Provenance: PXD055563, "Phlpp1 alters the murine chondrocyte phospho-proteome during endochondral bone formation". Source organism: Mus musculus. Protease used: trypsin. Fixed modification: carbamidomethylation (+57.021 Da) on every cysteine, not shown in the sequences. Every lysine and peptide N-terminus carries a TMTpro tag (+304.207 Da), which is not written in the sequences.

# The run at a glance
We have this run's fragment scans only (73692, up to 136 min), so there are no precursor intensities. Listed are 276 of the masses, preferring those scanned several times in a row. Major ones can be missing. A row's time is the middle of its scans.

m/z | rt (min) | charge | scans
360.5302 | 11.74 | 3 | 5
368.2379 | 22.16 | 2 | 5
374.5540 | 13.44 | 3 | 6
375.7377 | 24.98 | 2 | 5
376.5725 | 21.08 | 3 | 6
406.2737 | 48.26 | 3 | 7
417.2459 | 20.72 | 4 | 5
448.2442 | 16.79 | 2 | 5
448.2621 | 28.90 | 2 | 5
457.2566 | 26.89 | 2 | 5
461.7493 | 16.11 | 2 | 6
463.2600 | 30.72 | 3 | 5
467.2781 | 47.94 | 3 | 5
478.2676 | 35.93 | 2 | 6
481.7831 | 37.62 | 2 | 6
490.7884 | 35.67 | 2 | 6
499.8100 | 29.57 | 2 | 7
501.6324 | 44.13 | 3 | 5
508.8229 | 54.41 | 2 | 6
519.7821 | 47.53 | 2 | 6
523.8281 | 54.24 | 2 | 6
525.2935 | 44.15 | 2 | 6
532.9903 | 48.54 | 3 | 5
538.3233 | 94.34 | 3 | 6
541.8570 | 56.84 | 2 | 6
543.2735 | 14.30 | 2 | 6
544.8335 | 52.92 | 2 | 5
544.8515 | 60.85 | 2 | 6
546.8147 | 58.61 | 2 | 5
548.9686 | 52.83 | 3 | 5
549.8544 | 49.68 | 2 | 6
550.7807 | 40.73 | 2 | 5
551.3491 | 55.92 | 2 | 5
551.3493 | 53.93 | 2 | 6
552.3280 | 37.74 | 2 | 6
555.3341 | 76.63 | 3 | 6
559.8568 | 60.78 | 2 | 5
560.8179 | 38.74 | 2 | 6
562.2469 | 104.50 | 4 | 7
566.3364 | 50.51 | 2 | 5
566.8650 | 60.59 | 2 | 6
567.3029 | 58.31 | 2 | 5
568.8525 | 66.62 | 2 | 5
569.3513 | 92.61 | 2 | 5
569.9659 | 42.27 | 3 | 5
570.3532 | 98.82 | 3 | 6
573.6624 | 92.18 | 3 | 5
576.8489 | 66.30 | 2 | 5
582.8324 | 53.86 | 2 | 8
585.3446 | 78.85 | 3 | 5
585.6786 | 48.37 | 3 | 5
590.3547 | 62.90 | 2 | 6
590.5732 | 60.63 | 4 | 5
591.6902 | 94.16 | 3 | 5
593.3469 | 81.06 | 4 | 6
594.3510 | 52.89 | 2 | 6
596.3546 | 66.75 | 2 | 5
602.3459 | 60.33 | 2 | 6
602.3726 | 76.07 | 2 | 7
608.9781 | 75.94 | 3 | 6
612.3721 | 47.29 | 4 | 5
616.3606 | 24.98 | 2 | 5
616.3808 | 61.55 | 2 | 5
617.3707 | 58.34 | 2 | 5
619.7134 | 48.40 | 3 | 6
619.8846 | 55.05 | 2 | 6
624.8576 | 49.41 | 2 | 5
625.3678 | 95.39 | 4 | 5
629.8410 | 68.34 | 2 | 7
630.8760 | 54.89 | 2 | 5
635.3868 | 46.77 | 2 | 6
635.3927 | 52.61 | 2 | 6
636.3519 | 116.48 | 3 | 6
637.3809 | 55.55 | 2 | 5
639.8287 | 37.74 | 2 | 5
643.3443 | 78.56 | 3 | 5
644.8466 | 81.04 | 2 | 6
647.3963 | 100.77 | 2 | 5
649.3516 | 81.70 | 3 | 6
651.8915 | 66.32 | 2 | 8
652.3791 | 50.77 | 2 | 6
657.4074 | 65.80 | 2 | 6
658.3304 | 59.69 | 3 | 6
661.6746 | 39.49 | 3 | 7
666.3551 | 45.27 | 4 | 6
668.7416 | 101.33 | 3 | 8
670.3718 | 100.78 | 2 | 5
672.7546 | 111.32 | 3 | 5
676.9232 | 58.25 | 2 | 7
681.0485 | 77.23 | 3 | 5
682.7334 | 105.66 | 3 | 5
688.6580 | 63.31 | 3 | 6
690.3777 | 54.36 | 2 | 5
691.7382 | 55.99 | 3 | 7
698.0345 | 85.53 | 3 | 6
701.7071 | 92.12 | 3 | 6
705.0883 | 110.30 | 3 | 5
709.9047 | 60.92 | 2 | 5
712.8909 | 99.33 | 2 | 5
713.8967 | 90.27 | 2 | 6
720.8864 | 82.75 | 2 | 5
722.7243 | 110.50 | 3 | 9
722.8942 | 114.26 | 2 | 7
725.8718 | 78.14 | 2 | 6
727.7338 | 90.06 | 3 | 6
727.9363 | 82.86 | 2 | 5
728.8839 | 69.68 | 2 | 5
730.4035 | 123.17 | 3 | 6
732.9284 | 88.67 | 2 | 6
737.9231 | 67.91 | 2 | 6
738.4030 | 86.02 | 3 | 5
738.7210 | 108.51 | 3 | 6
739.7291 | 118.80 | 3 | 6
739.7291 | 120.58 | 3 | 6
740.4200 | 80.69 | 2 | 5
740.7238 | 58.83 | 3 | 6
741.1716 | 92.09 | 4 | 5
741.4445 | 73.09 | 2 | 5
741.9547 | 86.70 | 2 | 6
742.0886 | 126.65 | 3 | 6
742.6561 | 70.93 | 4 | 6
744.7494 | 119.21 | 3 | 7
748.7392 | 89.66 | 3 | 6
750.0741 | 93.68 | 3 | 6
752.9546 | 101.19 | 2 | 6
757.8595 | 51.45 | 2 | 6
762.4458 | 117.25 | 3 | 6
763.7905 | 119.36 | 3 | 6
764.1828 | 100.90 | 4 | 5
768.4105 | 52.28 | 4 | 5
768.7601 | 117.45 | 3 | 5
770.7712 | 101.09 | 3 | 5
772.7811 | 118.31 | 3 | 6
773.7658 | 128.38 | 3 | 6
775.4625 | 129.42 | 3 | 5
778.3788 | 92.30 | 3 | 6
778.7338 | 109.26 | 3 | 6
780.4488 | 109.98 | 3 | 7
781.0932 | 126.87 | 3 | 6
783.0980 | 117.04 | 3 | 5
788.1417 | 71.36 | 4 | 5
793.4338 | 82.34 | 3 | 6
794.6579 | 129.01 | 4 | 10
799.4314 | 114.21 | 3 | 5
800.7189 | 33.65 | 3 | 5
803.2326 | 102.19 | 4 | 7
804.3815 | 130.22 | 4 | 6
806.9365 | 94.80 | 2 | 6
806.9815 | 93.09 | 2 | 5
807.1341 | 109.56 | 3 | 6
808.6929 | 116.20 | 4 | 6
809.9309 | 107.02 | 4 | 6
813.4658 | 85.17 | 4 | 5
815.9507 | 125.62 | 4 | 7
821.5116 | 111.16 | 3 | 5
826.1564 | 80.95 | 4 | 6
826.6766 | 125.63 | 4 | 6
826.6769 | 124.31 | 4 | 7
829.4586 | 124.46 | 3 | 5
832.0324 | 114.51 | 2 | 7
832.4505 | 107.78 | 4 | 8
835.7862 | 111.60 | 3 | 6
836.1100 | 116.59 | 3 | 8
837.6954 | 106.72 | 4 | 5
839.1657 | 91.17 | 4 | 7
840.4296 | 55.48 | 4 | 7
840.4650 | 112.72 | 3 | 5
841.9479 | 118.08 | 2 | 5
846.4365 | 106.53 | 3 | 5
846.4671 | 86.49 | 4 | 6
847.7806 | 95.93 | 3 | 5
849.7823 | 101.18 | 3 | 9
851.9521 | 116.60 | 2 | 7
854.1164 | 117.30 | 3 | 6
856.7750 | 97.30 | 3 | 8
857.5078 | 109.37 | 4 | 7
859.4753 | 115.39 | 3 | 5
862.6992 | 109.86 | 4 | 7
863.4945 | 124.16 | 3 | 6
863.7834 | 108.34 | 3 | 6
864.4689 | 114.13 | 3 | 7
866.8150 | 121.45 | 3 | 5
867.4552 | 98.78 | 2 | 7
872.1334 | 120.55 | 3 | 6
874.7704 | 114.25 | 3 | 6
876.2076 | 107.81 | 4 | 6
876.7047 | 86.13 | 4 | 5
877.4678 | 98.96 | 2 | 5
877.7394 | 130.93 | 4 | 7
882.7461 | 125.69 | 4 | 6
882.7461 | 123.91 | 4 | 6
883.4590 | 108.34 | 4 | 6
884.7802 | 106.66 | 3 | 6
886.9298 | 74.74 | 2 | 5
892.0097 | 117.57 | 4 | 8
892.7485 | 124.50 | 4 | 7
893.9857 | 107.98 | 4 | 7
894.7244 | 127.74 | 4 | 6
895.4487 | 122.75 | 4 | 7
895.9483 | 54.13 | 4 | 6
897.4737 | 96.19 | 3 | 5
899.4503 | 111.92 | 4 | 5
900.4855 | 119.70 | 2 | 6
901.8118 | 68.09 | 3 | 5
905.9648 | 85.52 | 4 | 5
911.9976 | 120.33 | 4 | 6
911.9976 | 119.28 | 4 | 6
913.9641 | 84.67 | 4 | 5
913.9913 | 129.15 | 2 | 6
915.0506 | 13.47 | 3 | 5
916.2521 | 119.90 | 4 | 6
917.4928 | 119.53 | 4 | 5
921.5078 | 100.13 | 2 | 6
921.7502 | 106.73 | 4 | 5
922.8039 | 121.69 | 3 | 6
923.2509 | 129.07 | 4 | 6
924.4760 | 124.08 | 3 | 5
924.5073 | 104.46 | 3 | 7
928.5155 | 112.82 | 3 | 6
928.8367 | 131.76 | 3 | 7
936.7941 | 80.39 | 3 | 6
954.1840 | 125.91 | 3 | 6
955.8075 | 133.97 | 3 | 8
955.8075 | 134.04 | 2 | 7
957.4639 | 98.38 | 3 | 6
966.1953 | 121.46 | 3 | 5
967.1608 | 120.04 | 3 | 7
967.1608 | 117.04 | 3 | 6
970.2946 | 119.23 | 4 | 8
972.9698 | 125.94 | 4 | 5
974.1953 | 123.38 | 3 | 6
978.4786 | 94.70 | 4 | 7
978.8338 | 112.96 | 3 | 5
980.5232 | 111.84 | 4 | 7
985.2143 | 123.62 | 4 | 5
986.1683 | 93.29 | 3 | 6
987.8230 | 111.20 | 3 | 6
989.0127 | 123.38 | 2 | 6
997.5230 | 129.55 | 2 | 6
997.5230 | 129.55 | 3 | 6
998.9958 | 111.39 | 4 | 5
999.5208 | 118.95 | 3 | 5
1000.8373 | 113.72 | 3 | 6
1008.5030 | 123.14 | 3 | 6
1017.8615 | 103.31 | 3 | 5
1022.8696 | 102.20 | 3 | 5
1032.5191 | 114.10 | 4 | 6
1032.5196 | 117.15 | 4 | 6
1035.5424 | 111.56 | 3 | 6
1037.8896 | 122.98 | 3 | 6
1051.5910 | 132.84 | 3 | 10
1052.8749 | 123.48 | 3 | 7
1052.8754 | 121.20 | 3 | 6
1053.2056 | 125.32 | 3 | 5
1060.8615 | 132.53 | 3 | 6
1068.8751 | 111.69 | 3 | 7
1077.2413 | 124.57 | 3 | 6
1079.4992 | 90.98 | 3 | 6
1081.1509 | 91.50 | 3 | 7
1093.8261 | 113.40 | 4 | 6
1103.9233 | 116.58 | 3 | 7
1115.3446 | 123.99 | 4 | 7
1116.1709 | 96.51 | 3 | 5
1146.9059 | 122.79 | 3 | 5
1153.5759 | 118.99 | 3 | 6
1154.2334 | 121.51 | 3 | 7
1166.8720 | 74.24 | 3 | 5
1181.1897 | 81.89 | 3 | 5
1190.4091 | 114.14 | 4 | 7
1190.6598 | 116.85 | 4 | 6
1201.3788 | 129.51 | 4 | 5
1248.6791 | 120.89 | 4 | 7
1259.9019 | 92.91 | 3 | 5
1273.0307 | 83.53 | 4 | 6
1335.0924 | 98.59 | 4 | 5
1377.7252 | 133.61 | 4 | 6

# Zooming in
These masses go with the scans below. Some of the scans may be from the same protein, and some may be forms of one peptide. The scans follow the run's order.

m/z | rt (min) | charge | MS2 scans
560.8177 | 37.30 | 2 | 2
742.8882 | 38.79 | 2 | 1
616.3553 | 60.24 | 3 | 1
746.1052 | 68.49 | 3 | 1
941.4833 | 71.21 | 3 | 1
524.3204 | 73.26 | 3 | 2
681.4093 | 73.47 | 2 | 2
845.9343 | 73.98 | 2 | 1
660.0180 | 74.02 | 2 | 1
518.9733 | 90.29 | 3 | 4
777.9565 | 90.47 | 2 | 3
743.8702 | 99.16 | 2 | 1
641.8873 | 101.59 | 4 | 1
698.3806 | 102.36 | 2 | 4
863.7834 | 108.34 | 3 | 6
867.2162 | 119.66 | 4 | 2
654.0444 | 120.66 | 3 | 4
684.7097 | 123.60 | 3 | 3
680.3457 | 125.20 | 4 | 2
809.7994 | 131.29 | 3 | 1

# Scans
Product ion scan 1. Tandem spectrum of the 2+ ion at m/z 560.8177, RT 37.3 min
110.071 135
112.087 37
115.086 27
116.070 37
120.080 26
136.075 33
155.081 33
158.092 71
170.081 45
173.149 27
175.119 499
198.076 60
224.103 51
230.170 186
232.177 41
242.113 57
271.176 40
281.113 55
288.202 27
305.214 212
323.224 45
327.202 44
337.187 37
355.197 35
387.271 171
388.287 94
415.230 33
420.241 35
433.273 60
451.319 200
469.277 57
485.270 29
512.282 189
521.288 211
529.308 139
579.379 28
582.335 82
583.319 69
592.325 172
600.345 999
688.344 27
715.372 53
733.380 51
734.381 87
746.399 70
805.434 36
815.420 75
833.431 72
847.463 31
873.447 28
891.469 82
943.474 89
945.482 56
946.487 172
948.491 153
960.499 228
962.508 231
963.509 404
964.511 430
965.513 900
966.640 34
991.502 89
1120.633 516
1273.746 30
Suggested sequence: TDAPGSIR
Confidence in the match: 99%
Not ruled out: none close
Source protein: Nucleoside diphosphate kinase homolog 7 (Nme7, Q9QXL8)
What each peak is:
ion	m/z
R-17 immonium	112.087
y1-17	158.092
y1	175.119
int PGS-18	224.103
int PGS	242.113
y2-17	271.176
y2	288.202
intact tag	305.214
int PGSI	355.197
y4-17	415.230
y5-17	512.282
b2	521.288
y5	529.308
y6-18	582.335
y6-17	583.319
b3	592.325
y6	600.345
y7	715.372
b5	746.399
a6	805.434
b6-18	815.420
b6	833.431
p	1120.633

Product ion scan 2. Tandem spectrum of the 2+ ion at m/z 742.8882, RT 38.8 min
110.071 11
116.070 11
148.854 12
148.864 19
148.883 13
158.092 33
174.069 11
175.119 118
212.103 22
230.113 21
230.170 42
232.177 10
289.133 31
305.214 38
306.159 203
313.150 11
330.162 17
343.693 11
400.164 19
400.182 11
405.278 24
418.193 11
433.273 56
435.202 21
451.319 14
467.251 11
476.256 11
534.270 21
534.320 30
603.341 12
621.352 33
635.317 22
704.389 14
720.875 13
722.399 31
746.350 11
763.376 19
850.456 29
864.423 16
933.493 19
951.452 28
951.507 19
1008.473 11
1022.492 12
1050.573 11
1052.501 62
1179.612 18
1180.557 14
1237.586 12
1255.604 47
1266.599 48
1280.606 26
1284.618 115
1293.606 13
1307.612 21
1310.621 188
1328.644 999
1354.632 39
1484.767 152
Suggested sequence: QTSTQTVEMR
Confidence in the match: 99%
Not ruled out: none close
Source protein: KN motif and ankyrin repeat domains 1 (Kank1, E9Q238)
What each peak is:
ion	m/z
y1-17	158.092
y1	175.119
y2-17	289.133
intact tag	305.214
y2	306.159
a1	405.278
int TSTQ	418.193
b1	433.273
y3	435.202
y4	534.270
b2	534.320
b3-18	603.341
b3	621.352
y5	635.317
b4-18	704.389
b4	722.399
y6-17	746.350
y6	763.376
b5	850.456
y7	864.423
b6-18	933.493
y8	951.452
b6	951.507
b7	1050.573
y9	1052.501
b8	1179.612
p	1484.767

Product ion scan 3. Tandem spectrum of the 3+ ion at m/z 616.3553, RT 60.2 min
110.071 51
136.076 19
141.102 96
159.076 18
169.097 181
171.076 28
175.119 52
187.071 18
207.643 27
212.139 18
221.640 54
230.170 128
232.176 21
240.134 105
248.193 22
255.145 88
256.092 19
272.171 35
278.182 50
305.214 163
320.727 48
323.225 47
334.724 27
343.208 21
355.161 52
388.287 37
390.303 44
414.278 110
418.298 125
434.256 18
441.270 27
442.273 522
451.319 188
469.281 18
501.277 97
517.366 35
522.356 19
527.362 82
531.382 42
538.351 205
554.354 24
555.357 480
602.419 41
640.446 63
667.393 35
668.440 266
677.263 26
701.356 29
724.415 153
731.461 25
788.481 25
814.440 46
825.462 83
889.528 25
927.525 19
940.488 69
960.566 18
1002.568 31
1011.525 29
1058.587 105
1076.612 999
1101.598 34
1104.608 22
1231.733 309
Suggested sequence: HLIPAAN(+0.98)TGESK
Confidence in the match: 99%
Not ruled out: none close
Source protein: 14-3-3 protein epsilon (Ywhae, P62259)
What each peak is:
ion	m/z
H immonium	110.071
int PA-28	141.102
int TG	159.076
int PA	169.097
int AN(+0.98)	187.071
b1^2	221.640
int PAA	240.134
b2^2	278.182
intact tag	305.214
b3^2	334.724
int PAAN(+0.98)	355.161
a1	414.278
b1	442.273
y1	451.319
a2	527.362
y2	538.351
b2	555.357
a3	640.446
y3	667.393
b3	668.440
y4	724.415
y5	825.462
y6	940.488
y7	1011.525

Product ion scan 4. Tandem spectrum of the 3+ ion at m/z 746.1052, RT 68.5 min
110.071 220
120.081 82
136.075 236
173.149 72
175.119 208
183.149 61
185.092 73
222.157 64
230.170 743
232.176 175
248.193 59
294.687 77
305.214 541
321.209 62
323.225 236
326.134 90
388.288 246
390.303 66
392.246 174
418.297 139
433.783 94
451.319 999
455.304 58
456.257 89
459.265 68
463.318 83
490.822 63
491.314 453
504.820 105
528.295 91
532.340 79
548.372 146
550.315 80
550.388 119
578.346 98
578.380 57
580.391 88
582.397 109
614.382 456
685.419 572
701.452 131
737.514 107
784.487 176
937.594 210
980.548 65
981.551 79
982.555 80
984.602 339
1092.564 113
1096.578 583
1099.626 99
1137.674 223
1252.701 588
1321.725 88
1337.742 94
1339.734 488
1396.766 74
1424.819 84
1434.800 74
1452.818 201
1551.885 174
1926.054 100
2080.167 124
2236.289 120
Suggested sequence: KEAAEN(+0.98)SLVAYK
Confidence in the match: 99%
Not ruled out: none close
Source protein: 14-3-3 protein epsilon (Ywhae, P62259)
What each peak is:
ion	m/z
Y immonium	136.075
intact tag	305.214
b2^2	433.783
y1	451.319
b4^2	504.820
y7^2	550.315
y2	614.382
y3	685.419
b1	737.514
y4	784.487
b3	937.594
y6	984.602
y7	1099.626
b5	1137.674
b6	1252.701
b7-18	1321.725
b7	1339.734
a8	1424.819
b8-18	1434.800
b8	1452.818
b9	1551.885
p	2236.289

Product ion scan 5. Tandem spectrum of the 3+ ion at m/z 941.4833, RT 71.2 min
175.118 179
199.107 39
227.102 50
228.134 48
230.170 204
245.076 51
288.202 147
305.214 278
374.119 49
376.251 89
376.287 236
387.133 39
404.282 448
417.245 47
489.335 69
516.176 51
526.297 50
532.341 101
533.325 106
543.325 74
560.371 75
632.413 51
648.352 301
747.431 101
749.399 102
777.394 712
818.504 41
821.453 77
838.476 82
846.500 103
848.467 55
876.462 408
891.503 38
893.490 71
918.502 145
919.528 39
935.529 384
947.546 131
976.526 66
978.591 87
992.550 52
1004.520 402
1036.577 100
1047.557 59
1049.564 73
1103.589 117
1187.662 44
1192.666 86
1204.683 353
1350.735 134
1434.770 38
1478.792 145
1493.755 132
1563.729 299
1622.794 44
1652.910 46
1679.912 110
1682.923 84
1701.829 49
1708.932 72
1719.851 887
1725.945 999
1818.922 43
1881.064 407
Suggested sequence: VEDEVQVPECEPEKEEIR
Confidence in the match: 99%
Not ruled out: none close
Source protein: KN motif and ankyrin repeat domains 1 (Kank1, E9Q238)
What each peak is:
ion	m/z
y1	175.118
int PE-28	199.107
int PE	227.102
int VQ	228.134
int ED	245.076
y2	288.202
intact tag	305.214
int EDE	374.119
a1	376.287
int PEC	387.133
b1	404.282
y3	417.245
int PECE	516.176
b2	533.325
b3	648.352
a4	749.399
b4	777.394
a5	848.467
b5	876.462
a6	976.526
y5	978.591
b6	1004.520
b7	1103.589
y7-17	1187.662
y7	1204.683
y9	1493.755
y10	1622.794
y11-18	1701.829
y11	1719.851
y12	1818.922
Probable co-eluting peptide: VQGTGVTPPPTPLGTR [z=2] - b2 532.341, y5 543.325, b5 747.431, y8 838.476, b6 846.500, y9 935.529, b7 947.546, y10 1036.577, y12 1192.666, y14 1350.735, y15 1478.792

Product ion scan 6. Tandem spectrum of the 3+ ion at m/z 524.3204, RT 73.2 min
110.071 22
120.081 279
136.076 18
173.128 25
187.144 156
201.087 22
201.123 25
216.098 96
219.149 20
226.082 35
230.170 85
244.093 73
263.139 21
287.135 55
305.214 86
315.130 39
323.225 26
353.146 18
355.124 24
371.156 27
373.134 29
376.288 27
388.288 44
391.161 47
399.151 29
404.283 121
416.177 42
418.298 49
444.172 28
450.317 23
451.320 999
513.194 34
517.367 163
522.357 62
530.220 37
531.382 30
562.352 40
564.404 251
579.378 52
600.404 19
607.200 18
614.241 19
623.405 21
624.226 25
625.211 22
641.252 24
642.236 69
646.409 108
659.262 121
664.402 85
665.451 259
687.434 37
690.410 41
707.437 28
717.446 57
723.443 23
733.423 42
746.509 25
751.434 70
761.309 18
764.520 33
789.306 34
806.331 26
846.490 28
Suggested sequence: VIM(+15.99)SLQQK
Confidence in the match: 99%
Not ruled out: none close
Source protein: Calpain-6 (Capn6, O35646)
What each peak is:
ion	m/z
intact tag	305.214
a1	376.288
b1	404.283
y1	451.320
b2	517.367
y2-17	562.352
y2	579.378
b3-64	600.404
b3	664.402
b4-64	687.434
y3-17	690.410
y3	707.437
a4	723.443
b4-18	733.423
b4	751.434
Probable co-eluting peptide: LIDAETTAK [z=3] - y2 522.357, b2 531.382, y3 623.405, b3 646.409, b4 717.446, b5 846.490

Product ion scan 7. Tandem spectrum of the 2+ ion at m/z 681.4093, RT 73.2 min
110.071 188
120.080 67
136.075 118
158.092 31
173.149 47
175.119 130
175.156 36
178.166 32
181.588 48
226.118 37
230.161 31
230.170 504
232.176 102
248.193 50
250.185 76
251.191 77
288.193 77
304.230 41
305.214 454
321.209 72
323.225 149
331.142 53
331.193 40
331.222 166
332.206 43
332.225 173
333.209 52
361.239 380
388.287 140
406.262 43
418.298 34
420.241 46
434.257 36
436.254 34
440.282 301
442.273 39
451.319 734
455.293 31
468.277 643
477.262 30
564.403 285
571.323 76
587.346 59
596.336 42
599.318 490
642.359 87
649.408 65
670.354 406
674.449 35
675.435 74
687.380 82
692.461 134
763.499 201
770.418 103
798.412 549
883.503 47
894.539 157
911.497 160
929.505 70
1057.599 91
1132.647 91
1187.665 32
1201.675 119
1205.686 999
Suggested sequence: YGAMALK
Confidence in the match: 70%
Not ruled out: none close
Source protein: tRNA (guanine(26)-N(2))-dimethyltransferase (Trmt1, Q3TX08), if the peptide is right
What each peak is:
ion	m/z
Y immonium	136.075
intact tag	305.214
int GAMA	331.142
a1	440.282
y1	451.319
b1	468.277
y2	564.403
b3	596.336
a5	770.418
b5	798.412
a6	883.503
y6	894.539
b6	911.497

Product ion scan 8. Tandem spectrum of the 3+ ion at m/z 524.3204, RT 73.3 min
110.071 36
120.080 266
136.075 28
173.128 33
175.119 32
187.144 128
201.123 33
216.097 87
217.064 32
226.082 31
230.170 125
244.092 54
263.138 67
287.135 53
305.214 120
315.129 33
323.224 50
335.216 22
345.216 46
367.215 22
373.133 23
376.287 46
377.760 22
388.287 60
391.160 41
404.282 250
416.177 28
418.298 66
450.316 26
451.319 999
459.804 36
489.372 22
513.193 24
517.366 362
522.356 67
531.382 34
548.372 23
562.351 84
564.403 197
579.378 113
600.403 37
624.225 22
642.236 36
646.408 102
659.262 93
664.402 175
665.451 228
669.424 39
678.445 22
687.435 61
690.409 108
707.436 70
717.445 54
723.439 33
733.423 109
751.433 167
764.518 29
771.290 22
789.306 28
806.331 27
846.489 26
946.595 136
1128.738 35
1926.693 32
Same precursor as scan 6 and at about the same time. Shared peaks include that scan's b1, b2, b3, b4, y1, y2 and y3.
Suggested sequence: VIM(+15.99)SLQQK
Confidence in the match: 99%
Not ruled out: none close
Source protein: Calpain-6 (Capn6, O35646)
What each peak is:
ion	m/z
int SL-28	173.128
int SL	201.123
intact tag	305.214
a1	376.287
b1	404.282
y1	451.319
a2	489.372
b2	517.366
y2-17	562.351
y2	579.378
b3-64	600.403
b3	664.402
b4-64	687.435
y3-17	690.409
y3	707.436
a4	723.439
b4-18	733.423
b4	751.433

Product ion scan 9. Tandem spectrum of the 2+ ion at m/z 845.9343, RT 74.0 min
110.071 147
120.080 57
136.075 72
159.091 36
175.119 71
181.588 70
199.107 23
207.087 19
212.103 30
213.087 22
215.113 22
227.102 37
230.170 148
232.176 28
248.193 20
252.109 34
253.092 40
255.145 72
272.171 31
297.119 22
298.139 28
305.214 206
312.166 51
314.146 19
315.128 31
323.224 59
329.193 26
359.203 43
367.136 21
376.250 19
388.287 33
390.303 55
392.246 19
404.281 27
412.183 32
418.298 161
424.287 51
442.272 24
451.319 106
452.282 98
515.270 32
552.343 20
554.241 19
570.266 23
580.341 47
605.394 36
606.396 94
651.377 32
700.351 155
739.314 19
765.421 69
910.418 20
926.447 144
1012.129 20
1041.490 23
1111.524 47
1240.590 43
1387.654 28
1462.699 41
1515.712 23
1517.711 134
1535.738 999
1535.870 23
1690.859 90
Suggested sequence: FQANPEANWGPR
Confidence in the match: 99%
Not ruled out: none close
Source protein: tRNA (guanine(26)-N(2))-dimethyltransferase (Trmt1, Q3TX08)
What each peak is:
ion	m/z
F immonium	120.080
W immonium	159.091
y1	175.119
y2-17	255.145
y2	272.171
int EAN-18	297.119
int PEA	298.139
intact tag	305.214
y3-17	312.166
int QAN	314.146
int EAN	315.128
y3	329.193
int ANPE	412.183
a1	424.287
b1	452.282
y4	515.270
a2	552.343
b2	580.341
b3	651.377
y6	700.351
b4	765.421
y8	926.447
y10	1111.524
p	1690.859

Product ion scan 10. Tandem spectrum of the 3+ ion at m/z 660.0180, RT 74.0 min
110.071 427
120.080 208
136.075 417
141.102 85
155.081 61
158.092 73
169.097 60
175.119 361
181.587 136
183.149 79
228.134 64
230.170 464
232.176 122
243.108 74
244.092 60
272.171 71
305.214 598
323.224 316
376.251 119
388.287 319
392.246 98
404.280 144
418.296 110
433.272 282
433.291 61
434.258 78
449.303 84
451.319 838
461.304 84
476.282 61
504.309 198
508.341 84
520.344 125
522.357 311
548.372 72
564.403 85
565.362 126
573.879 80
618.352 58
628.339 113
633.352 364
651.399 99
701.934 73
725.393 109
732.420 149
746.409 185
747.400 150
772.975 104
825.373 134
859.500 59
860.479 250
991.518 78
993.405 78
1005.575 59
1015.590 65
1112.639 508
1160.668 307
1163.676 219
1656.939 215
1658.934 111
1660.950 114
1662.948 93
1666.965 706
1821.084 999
Suggested sequence: QAEVQMYVCNK
Confidence in the match: 99%
Not ruled out: none close
Source protein: Procollagen galactosyltransferase 1 (Colgalt1, Q8K297)
What each peak is:
ion	m/z
Y immonium	136.075
intact tag	305.214
b1	433.272
y1	451.319
b2	504.309
y2	565.362
b3	633.352
y3	725.393
b4	732.420
b5	860.479
b6	991.518

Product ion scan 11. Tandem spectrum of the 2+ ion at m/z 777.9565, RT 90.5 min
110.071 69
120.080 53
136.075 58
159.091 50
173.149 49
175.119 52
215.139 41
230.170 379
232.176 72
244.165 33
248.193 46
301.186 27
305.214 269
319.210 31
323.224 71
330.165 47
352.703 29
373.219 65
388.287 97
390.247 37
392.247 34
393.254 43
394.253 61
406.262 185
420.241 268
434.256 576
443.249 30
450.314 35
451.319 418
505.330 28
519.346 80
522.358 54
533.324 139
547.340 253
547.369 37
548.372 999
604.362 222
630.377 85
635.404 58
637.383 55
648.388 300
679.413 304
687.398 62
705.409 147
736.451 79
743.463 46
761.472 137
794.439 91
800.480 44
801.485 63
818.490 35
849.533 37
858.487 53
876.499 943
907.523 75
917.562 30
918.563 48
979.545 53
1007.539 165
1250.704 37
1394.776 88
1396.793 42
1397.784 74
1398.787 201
Suggested sequence: ELTLDMPK
Confidence in the match: 99%
Not ruled out: none close
Source protein: Calpain-6 (Capn6, O35646)
What each peak is:
ion	m/z
int LT	215.139
intact tag	305.214
int TLD	330.165
a1	406.262
b1	434.256
int LTLD	443.249
y1	451.319
a2	519.346
b2	547.340
y2	548.372
b3-18	630.377
b3	648.388
y3	679.413
b4-18	743.463
b4	761.472
y4	794.439
b5-18	858.487
b5	876.499
y5	907.523
a6	979.545
b6	1007.539
Probable co-eluting peptide: DIATIVADK [z=2] - b2 533.324, b3 604.362, y3 637.383, b4 705.409, y4 736.451, b5 818.490, y5 849.533, b6 917.562

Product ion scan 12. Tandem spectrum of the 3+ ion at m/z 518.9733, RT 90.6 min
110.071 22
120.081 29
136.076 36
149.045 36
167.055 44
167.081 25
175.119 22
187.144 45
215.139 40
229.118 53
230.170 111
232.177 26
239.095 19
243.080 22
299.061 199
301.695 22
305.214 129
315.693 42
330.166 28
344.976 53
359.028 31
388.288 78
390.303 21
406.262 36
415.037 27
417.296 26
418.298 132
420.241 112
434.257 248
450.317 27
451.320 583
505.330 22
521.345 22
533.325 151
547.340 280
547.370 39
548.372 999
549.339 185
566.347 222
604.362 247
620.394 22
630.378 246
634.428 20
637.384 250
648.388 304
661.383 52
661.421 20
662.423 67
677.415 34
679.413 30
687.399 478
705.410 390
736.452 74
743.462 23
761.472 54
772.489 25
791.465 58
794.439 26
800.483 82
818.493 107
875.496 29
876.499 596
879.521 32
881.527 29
Same neutral mass as scan 11, in a different charge state and at about the same time. The peaks in common include that scan's b2, b3, b4, b5, y1, y2, y3 and y4.
Suggested sequence: ELTLDMPK
Confidence in the match: 99%
Not ruled out: none close
Source protein: Calpain-6 (Capn6, O35646)
What each peak is:
ion	m/z
int LT-28	187.144
int LT	215.139
int LD	229.118
intact tag	305.214
int TLD	330.166
a1	406.262
b1	434.257
y1	451.320
b2	547.340
y2	548.372
a3	620.394
b3-18	630.378
b3	648.388
y3	679.413
b4-18	743.462
b4	761.472
y4	794.439
b5	876.499
Probable co-eluting peptide: DIATIVADK [z=3] - b2 533.325, y2 566.347, b3 604.362, y3 637.384, b4 705.410, y4 736.452, b5 818.493

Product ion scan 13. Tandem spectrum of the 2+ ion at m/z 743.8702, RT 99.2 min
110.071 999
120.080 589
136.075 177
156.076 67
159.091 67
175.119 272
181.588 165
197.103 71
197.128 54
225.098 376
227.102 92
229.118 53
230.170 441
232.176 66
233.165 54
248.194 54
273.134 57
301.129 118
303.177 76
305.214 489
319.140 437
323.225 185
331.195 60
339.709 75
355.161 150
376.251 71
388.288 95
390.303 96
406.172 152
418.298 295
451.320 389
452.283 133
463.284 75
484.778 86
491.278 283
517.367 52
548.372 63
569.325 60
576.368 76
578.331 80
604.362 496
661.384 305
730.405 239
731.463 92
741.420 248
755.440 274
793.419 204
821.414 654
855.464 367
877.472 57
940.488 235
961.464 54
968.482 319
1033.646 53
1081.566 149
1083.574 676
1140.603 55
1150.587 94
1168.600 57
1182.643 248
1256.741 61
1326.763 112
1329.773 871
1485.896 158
Suggested sequence: GELGCFLSHY
Confidence in the match: 99%
Not ruled out: none close
Source protein: Procollagen galactosyltransferase 1 (Colgalt1, Q8K297)
What each peak is:
ion	m/z
H immonium	110.071
F immonium	120.080
Y immonium	136.075
y2-18	301.129
intact tag	305.214
y2	319.140
y3	406.172
a2	463.284
b2	491.278
a3	576.368
b3	604.362
b4	661.384
a5	793.419
b5	821.414
a6	940.488
b6	968.482
b7	1081.566
a8	1140.603
b8-18	1150.587
b8	1168.600

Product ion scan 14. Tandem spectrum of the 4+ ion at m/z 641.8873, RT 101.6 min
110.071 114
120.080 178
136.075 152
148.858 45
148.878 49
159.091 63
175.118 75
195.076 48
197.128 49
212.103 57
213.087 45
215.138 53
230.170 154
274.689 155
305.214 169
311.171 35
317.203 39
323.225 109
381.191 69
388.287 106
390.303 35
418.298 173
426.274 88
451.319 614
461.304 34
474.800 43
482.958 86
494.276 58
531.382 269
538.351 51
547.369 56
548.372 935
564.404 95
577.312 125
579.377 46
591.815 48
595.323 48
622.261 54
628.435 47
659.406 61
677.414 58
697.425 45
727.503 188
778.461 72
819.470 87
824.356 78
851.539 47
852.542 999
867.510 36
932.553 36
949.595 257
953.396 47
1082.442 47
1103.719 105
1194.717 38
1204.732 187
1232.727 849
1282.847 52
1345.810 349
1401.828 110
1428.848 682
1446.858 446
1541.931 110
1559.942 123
Suggested sequence: KDPPWITLVQTEPK
Confidence in the match: 99%
Not ruled out: none close
Source protein: MICAL-like protein 1 (Micall1, Q8BGT6)
What each peak is:
ion	m/z
W immonium	159.091
int IT-18	197.128
int DP	213.087
int IT	215.138
y2^2	274.689
intact tag	305.214
int PPW	381.191
y1	451.319
int PPWI	494.276
y2	548.372
int PPWIT	595.323
y3-18	659.406
y3	677.414
y4	778.461
b2	852.542
b3	949.595
a5	1204.732
b5	1232.727
b6	1345.810
b7-18	1428.848
b7	1446.858
b8-18	1541.931
b8	1559.942

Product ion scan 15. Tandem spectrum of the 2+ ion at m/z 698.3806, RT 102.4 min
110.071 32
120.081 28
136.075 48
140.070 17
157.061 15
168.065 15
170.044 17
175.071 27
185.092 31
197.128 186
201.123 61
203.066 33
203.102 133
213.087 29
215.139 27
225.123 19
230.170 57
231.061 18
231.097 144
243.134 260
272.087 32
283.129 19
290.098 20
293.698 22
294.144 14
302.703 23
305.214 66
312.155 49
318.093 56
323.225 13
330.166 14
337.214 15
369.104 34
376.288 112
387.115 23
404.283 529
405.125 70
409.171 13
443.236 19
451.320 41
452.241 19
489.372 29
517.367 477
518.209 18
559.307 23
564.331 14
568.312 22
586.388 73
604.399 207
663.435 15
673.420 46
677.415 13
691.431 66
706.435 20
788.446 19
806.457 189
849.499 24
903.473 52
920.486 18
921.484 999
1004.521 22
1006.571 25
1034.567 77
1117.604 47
Suggested sequence: VISSDDLTEL
Confidence in the match: 99%
Not ruled out: none close
Source protein: Calpain-6 (Capn6, O35646)
What each peak is:
ion	m/z
int SS-18	157.061
int SS	175.071
int LT-18	197.128
int IS	201.123
int SD	203.066
int TE-28	203.102
int TE-18	213.087
int LT	215.139
int DD	231.061
int TE	231.097
y2-18	243.134
int SSD-18	272.087
int SSD	290.098
intact tag	305.214
int DLT-18	312.155
int SDD	318.093
int DLT	330.166
a1	376.288
b1	404.283
int SSDD	405.125
a2	489.372
b2	517.367
b3-18	586.388
b3	604.399
a4	663.435
b4-18	673.420
b4	691.431
b5-18	788.446
b5	806.457
b6-18	903.473
b6	921.484
a7	1006.571
b7	1034.567
b8-18	1117.604

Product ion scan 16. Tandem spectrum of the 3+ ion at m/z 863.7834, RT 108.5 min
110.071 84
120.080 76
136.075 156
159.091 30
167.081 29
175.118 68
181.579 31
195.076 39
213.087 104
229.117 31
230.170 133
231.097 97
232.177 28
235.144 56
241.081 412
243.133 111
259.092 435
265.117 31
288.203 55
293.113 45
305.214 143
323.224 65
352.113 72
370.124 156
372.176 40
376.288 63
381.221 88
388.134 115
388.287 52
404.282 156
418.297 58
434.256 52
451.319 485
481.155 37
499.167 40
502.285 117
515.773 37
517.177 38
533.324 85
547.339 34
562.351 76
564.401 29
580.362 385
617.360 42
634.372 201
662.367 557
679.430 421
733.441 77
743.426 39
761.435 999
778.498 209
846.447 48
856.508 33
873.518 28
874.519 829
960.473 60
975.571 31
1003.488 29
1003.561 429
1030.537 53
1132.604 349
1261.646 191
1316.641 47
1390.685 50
Suggested sequence: VEEVLEEEEEEYVVEK
Confidence in the match: 99%
Not ruled out: none close
Source protein: Chromobox protein homolog 1 (Cbx1, P83917)
What each peak is:
ion	m/z
Y immonium	136.075
int EV	229.117
int EE-28	231.097
int EE-18	241.081
int LE	243.133
int EE	259.092
int EY-28	265.117
int EY	293.113
intact tag	305.214
int EEE-18	370.124
int LEE	372.176
a1	376.288
int EEE	388.134
b1	404.282
y1	451.319
int EEEE	517.177
b2	533.324
y2-18	562.351
y2	580.362
a3	634.372
b3	662.367
y3	679.430
a4	733.441
b4-18	743.426
b4	761.435
y4	778.498
b5-18	856.508
b5	874.519
a6	975.571
b6	1003.561
b7	1132.604
b8	1261.646
b9	1390.685

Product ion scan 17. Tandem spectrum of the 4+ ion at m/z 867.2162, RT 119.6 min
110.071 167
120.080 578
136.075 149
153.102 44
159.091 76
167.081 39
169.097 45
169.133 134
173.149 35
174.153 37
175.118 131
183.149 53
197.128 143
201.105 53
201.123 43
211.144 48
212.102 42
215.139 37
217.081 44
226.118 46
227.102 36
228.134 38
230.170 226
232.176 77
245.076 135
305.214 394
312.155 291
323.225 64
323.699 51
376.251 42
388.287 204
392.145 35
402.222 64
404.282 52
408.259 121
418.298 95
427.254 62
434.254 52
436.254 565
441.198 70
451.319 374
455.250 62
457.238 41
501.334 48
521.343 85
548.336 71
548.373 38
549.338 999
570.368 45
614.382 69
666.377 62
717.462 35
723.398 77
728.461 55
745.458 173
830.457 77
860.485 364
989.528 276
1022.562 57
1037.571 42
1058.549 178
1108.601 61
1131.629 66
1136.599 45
Suggested sequence: MLPVDEFLPVMFDKHPMSEYK
Confidence in the match: 99%
Not ruled out: none close
Source protein: Procollagen galactosyltransferase 1 (Colgalt1, Q8K297)
What each peak is:
ion	m/z
H immonium	110.071
F immonium	120.080
Y immonium	136.075
int PV-28	169.133
int LP-28	183.149
int PV	197.128
int LP	211.144
int SE	217.081
int DE	245.076
intact tag	305.214
int PVD	312.155
int DEF	392.145
a1	408.259
b1	436.254
int PVDE	441.198
y1	451.319
a2	521.343
int DK	548.336
b2	549.338
int KH	570.368
y2	614.382
a4	717.462
b4	745.458
y4	830.457
b5	860.485
b6	989.528
int PVMFDK	1022.562
y6	1058.549
a7	1108.601
b7	1136.599

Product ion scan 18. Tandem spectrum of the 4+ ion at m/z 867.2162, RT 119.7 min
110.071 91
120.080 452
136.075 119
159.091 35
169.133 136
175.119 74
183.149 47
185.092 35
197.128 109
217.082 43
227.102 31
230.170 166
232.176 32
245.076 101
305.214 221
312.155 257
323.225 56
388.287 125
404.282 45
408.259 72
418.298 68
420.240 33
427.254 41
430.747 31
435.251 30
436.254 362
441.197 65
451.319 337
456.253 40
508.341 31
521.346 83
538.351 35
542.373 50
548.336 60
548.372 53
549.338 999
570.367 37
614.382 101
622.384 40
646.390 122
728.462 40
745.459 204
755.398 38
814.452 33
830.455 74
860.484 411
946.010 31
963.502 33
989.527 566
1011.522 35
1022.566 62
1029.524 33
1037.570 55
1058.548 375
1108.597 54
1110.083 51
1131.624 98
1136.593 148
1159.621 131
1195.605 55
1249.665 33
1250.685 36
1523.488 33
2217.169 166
The same precursor as scan 17 and at about the same time. Shared peaks include scan 17's b4, b5, b6, b7, y1, y2, y4 and y6.
Suggested sequence: MLPVDEFLPVMFDKHPMSEYK
Confidence in the match: 99%
Not ruled out: none close
Source protein: Procollagen galactosyltransferase 1 (Colgalt1, Q8K297)
What each peak is:
ion	m/z
H immonium	110.071
F immonium	120.080
Y immonium	136.075
int PV-28	169.133
int PV	197.128
int SE	217.082
int DE	245.076
intact tag	305.214
int PVD	312.155
a1	408.259
b1	436.254
int PVDE	441.197
y1	451.319
a2	521.346
int KH-28	542.373
int DK	548.336
b2	549.338
int KH	570.367
y2	614.382
b3	646.390
b4	745.459
y8^2	814.452
y4	830.455
b5	860.484
b6	989.527
int PVMFDK	1022.566
y6	1058.548
a7	1108.597
b7	1136.593
y7	1195.605
y13	2217.169

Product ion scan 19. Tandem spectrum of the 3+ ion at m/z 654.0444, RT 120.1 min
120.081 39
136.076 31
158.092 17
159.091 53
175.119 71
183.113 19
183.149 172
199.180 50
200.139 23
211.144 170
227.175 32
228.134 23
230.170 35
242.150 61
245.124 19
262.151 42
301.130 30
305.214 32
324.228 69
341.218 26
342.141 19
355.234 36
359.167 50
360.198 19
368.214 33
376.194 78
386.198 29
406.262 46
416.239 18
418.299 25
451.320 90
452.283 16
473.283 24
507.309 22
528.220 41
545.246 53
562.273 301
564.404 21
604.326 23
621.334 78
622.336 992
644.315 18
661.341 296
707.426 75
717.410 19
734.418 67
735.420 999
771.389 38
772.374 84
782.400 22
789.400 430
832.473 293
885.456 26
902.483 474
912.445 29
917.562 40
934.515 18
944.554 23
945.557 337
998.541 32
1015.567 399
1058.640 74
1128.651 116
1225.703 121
Suggested sequence: TTDIPIIIQVWNSR
Confidence in the match: 99%
Not ruled out: none close
Source protein: Calpain-6 (Capn6, O35646)
What each peak is:
ion	m/z
y1-17	158.092
W immonium	159.091
y1	175.119
int IP-28	183.149
int II-28	199.180
int QV-28	200.139
int IP	211.144
int II	227.175
int QV	228.134
int IQ	242.150
y2-17	245.124
y2	262.151
int WN	301.130
intact tag	305.214
int IPI	324.228
int IQV	341.218
int IIQ	355.234
y3-17	359.167
y3	376.194
y6-18^2	386.198
b1	406.262
b2	507.309
y4-17	545.246
y4	562.273
b3-18	604.326
b3	622.336
y5-17	644.315
y5	661.341
a4	707.426
b4-18	717.410
b4	735.420
y6-18	771.389
y6-17	772.374
y6	789.400
b5	832.473
y7-17	885.456
y7	902.483
a6	917.562
b6	945.557
y8-17	998.541
y8	1015.567
b7	1058.640
y9	1128.651
y10	1225.703

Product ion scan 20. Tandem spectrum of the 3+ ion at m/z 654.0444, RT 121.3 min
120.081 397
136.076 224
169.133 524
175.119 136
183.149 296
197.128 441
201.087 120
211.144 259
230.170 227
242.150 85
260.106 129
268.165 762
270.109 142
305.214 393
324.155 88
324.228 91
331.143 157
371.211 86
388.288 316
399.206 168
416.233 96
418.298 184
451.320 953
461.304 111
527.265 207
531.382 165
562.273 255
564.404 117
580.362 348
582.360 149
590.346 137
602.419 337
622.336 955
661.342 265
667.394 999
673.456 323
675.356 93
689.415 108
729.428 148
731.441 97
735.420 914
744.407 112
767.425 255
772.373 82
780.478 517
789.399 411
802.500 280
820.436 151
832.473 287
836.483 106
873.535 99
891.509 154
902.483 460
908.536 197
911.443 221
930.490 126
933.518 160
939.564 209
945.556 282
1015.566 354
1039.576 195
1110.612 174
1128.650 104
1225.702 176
Same precursor as scan 19. Recurring here: that scan's y1, y4, y5, y6, y7, y8, y9 and y10.
Suggested sequence: TTDIPIIIQVWNSR
Confidence in the match: 99%
Not ruled out: none close
Source protein: Calpain-6 (Capn6, O35646)
What each peak is:
ion	m/z
y1	175.119
intact tag	305.214
int IPI	324.228
y4	562.273
b3	622.336
y5	661.342
b4	735.420
y6-17	772.373
y6	789.399
b5	832.473
y7	902.483
b6	945.556
y8	1015.566
y9	1128.650
y10	1225.702
Probable co-eluting peptide: LLAAEAEELKPLFMK [z=4] - y1 451.320, b2 531.382, y2 582.360, b3 602.419, b4 673.456, y3 729.428, b5 802.500, b6 873.535, y5 939.564

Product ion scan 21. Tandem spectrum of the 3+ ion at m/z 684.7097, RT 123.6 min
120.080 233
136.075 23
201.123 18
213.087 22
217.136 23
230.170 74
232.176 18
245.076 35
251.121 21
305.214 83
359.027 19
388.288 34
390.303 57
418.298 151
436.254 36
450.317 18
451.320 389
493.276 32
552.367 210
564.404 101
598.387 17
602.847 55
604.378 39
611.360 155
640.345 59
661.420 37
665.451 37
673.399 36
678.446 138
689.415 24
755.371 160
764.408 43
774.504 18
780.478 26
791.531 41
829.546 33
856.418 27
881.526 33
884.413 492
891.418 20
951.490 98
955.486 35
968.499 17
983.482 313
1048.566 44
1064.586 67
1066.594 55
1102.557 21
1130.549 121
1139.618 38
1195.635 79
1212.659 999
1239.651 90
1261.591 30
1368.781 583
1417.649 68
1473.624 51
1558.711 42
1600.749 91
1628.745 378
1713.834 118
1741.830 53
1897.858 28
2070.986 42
Suggested sequence: MGFDEVFMINLK
Confidence in the match: 99%
Not ruled out: none close
Source protein: Procollagen galactosyltransferase 1 (Colgalt1, Q8K297)
What each peak is:
ion	m/z
F immonium	120.080
intact tag	305.214
b1	436.254
y1	451.320
b2	493.276
y2	564.404
b3	640.345
y3-17	661.420
y3	678.446
b4	755.371
y4-17	774.504
y4	791.531
a5	856.418
b5	884.413
a6	955.486
b6	983.482
a7	1102.557
b7	1130.549
b8	1261.591

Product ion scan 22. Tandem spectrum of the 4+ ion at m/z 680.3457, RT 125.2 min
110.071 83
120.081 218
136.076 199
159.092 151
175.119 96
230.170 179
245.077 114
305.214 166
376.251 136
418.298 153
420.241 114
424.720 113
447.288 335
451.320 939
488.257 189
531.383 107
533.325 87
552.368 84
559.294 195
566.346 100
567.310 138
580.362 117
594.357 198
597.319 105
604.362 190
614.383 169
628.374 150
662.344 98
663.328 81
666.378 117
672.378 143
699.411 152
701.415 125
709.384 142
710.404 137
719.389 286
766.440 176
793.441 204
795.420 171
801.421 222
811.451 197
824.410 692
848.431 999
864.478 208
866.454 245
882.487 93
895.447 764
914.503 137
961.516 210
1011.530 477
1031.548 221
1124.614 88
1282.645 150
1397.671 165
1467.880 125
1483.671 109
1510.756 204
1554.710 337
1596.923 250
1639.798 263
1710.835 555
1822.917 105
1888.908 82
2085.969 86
Suggested sequence: AAFDDAIAELDTLSEESYK + a sodium ion in place of a proton (+21.982 Da) (site open)
Confidence in the match: 90%
Not ruled out: none close
Source protein: 14-3-3 protein epsilon (Ywhae, P62259)
What each peak is:
ion	m/z
F immonium	120.081
Y immonium	136.076
intact tag	305.214
b1	376.251
b2	447.288
y1	451.320
b3	594.357
y2	614.383
y3	701.415
b4	709.384
b5	824.410
b6	895.447
y9	1397.671
y10	1510.756
y11	1639.798
y12	1710.835
b15	1888.908

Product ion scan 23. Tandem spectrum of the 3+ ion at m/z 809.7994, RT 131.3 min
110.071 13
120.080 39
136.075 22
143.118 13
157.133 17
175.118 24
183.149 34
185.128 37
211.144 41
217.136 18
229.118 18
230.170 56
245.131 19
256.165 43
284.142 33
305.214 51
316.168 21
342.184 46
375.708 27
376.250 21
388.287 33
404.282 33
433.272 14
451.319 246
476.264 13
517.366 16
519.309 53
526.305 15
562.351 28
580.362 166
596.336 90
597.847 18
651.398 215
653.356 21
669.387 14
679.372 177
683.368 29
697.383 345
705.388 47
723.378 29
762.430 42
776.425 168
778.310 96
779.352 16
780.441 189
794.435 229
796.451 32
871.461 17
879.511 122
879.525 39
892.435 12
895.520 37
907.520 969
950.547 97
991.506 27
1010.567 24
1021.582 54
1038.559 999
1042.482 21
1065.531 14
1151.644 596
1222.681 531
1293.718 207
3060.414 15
Suggested sequence: AGYTPIMLAALAAVEAEK
Confidence in the match: 99%
Not ruled out: none close
Source protein: KN motif and ankyrin repeat domains 1 (Kank1, E9Q238)
What each peak is:
ion	m/z
Y immonium	136.075
int LA-28	157.133
int PI-28	183.149
int LA	185.128
int PI	211.144
int IM-28	217.136
int VE	229.118
int IM	245.131
int LAA	256.165
intact tag	305.214
int MLA	316.168
int PIM	342.184
b1	376.250
b2	433.272
y1	451.319
int PIMLA	526.305
y2-18	562.351
y2	580.362
b3	596.336
y3	651.398
a4	669.387
b4-18	679.372
b4	697.383
y4-18	762.430
b5-18	776.425
y4	780.441
b5	794.435
y5	879.511
a6	879.525
b6	907.520
y6	950.547
a7	1010.567
y7	1021.582
b7	1038.559
b8	1151.644
b9	1222.681
b10	1293.718

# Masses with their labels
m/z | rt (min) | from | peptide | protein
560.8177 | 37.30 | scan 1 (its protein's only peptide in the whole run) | TDAPGSIR | Nme7 (rests on one peptide)
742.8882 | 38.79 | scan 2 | QTSTQTVEMR | Kank1
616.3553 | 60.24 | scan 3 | HLIPAAN(+0.98)TGESK | Ywhae
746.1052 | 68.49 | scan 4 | KEAAEN(+0.98)SLVAYK | Ywhae
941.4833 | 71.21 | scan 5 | VEDEVQVPECEPEKEEIR | Kank1
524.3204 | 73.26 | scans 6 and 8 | VIM(+15.99)SLQQK | Capn6
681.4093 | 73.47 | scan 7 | YGAMALK (uncertain) | Trmt1, if the peptide is right
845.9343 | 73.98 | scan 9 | FQANPEANWGPR | Trmt1
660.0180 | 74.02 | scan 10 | QAEVQMYVCNK | Colgalt1
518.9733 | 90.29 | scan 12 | ELTLDMPK | Capn6
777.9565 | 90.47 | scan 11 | ELTLDMPK | Capn6
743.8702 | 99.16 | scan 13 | GELGCFLSHY | Colgalt1
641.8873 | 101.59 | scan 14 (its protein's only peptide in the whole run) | KDPPWITLVQTEPK | Micall1 (rests on one peptide)
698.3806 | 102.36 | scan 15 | VISSDDLTEL | Capn6
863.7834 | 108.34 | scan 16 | VEEVLEEEEEEYVVEK | Cbx1
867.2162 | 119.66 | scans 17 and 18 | MLPVDEFLPVMFDKHPMSEYK | Colgalt1
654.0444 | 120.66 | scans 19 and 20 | TTDIPIIIQVWNSR | Capn6
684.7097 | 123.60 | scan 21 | MGFDEVFMINLK | Colgalt1
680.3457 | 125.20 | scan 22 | AAFDDAIAELDTLSEESYK plus a sodium ion in place of a proton (+21.982 Da), site not determined | Ywhae
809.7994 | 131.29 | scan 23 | AGYTPIMLAALAAVEAEK | Kank1

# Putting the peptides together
- Scans 2, 5 and 23: 3 peptides of KN motif and ankyrin repeat domains 1 (Kank1, E9Q238). These scans cover residues 711-720, 1071-1088 and 1203-1220 of its 1360 residues.
- Scans 3, 4 and 22: 3 peptides of 14-3-3 protein epsilon (Ywhae, P62259). These scans cover residues 107-118, 142-153 and 197-215 of its 255 residues.
- Scans 6, 8, 11, 12, 15, 19 and 20: 4 peptides of Calpain-6 (Capn6, O35646). These scans cover residues 398-405, 496-503, 573-586 and 632-641 of its 641 residues.
- Scans 10, 13, 17, 18 and 21: 4 peptides of Procollagen galactosyltransferase 1 (Colgalt1, Q8K297). These scans cover residues 270-280, 333-344, 403-412 and 513-533 of its 617 residues.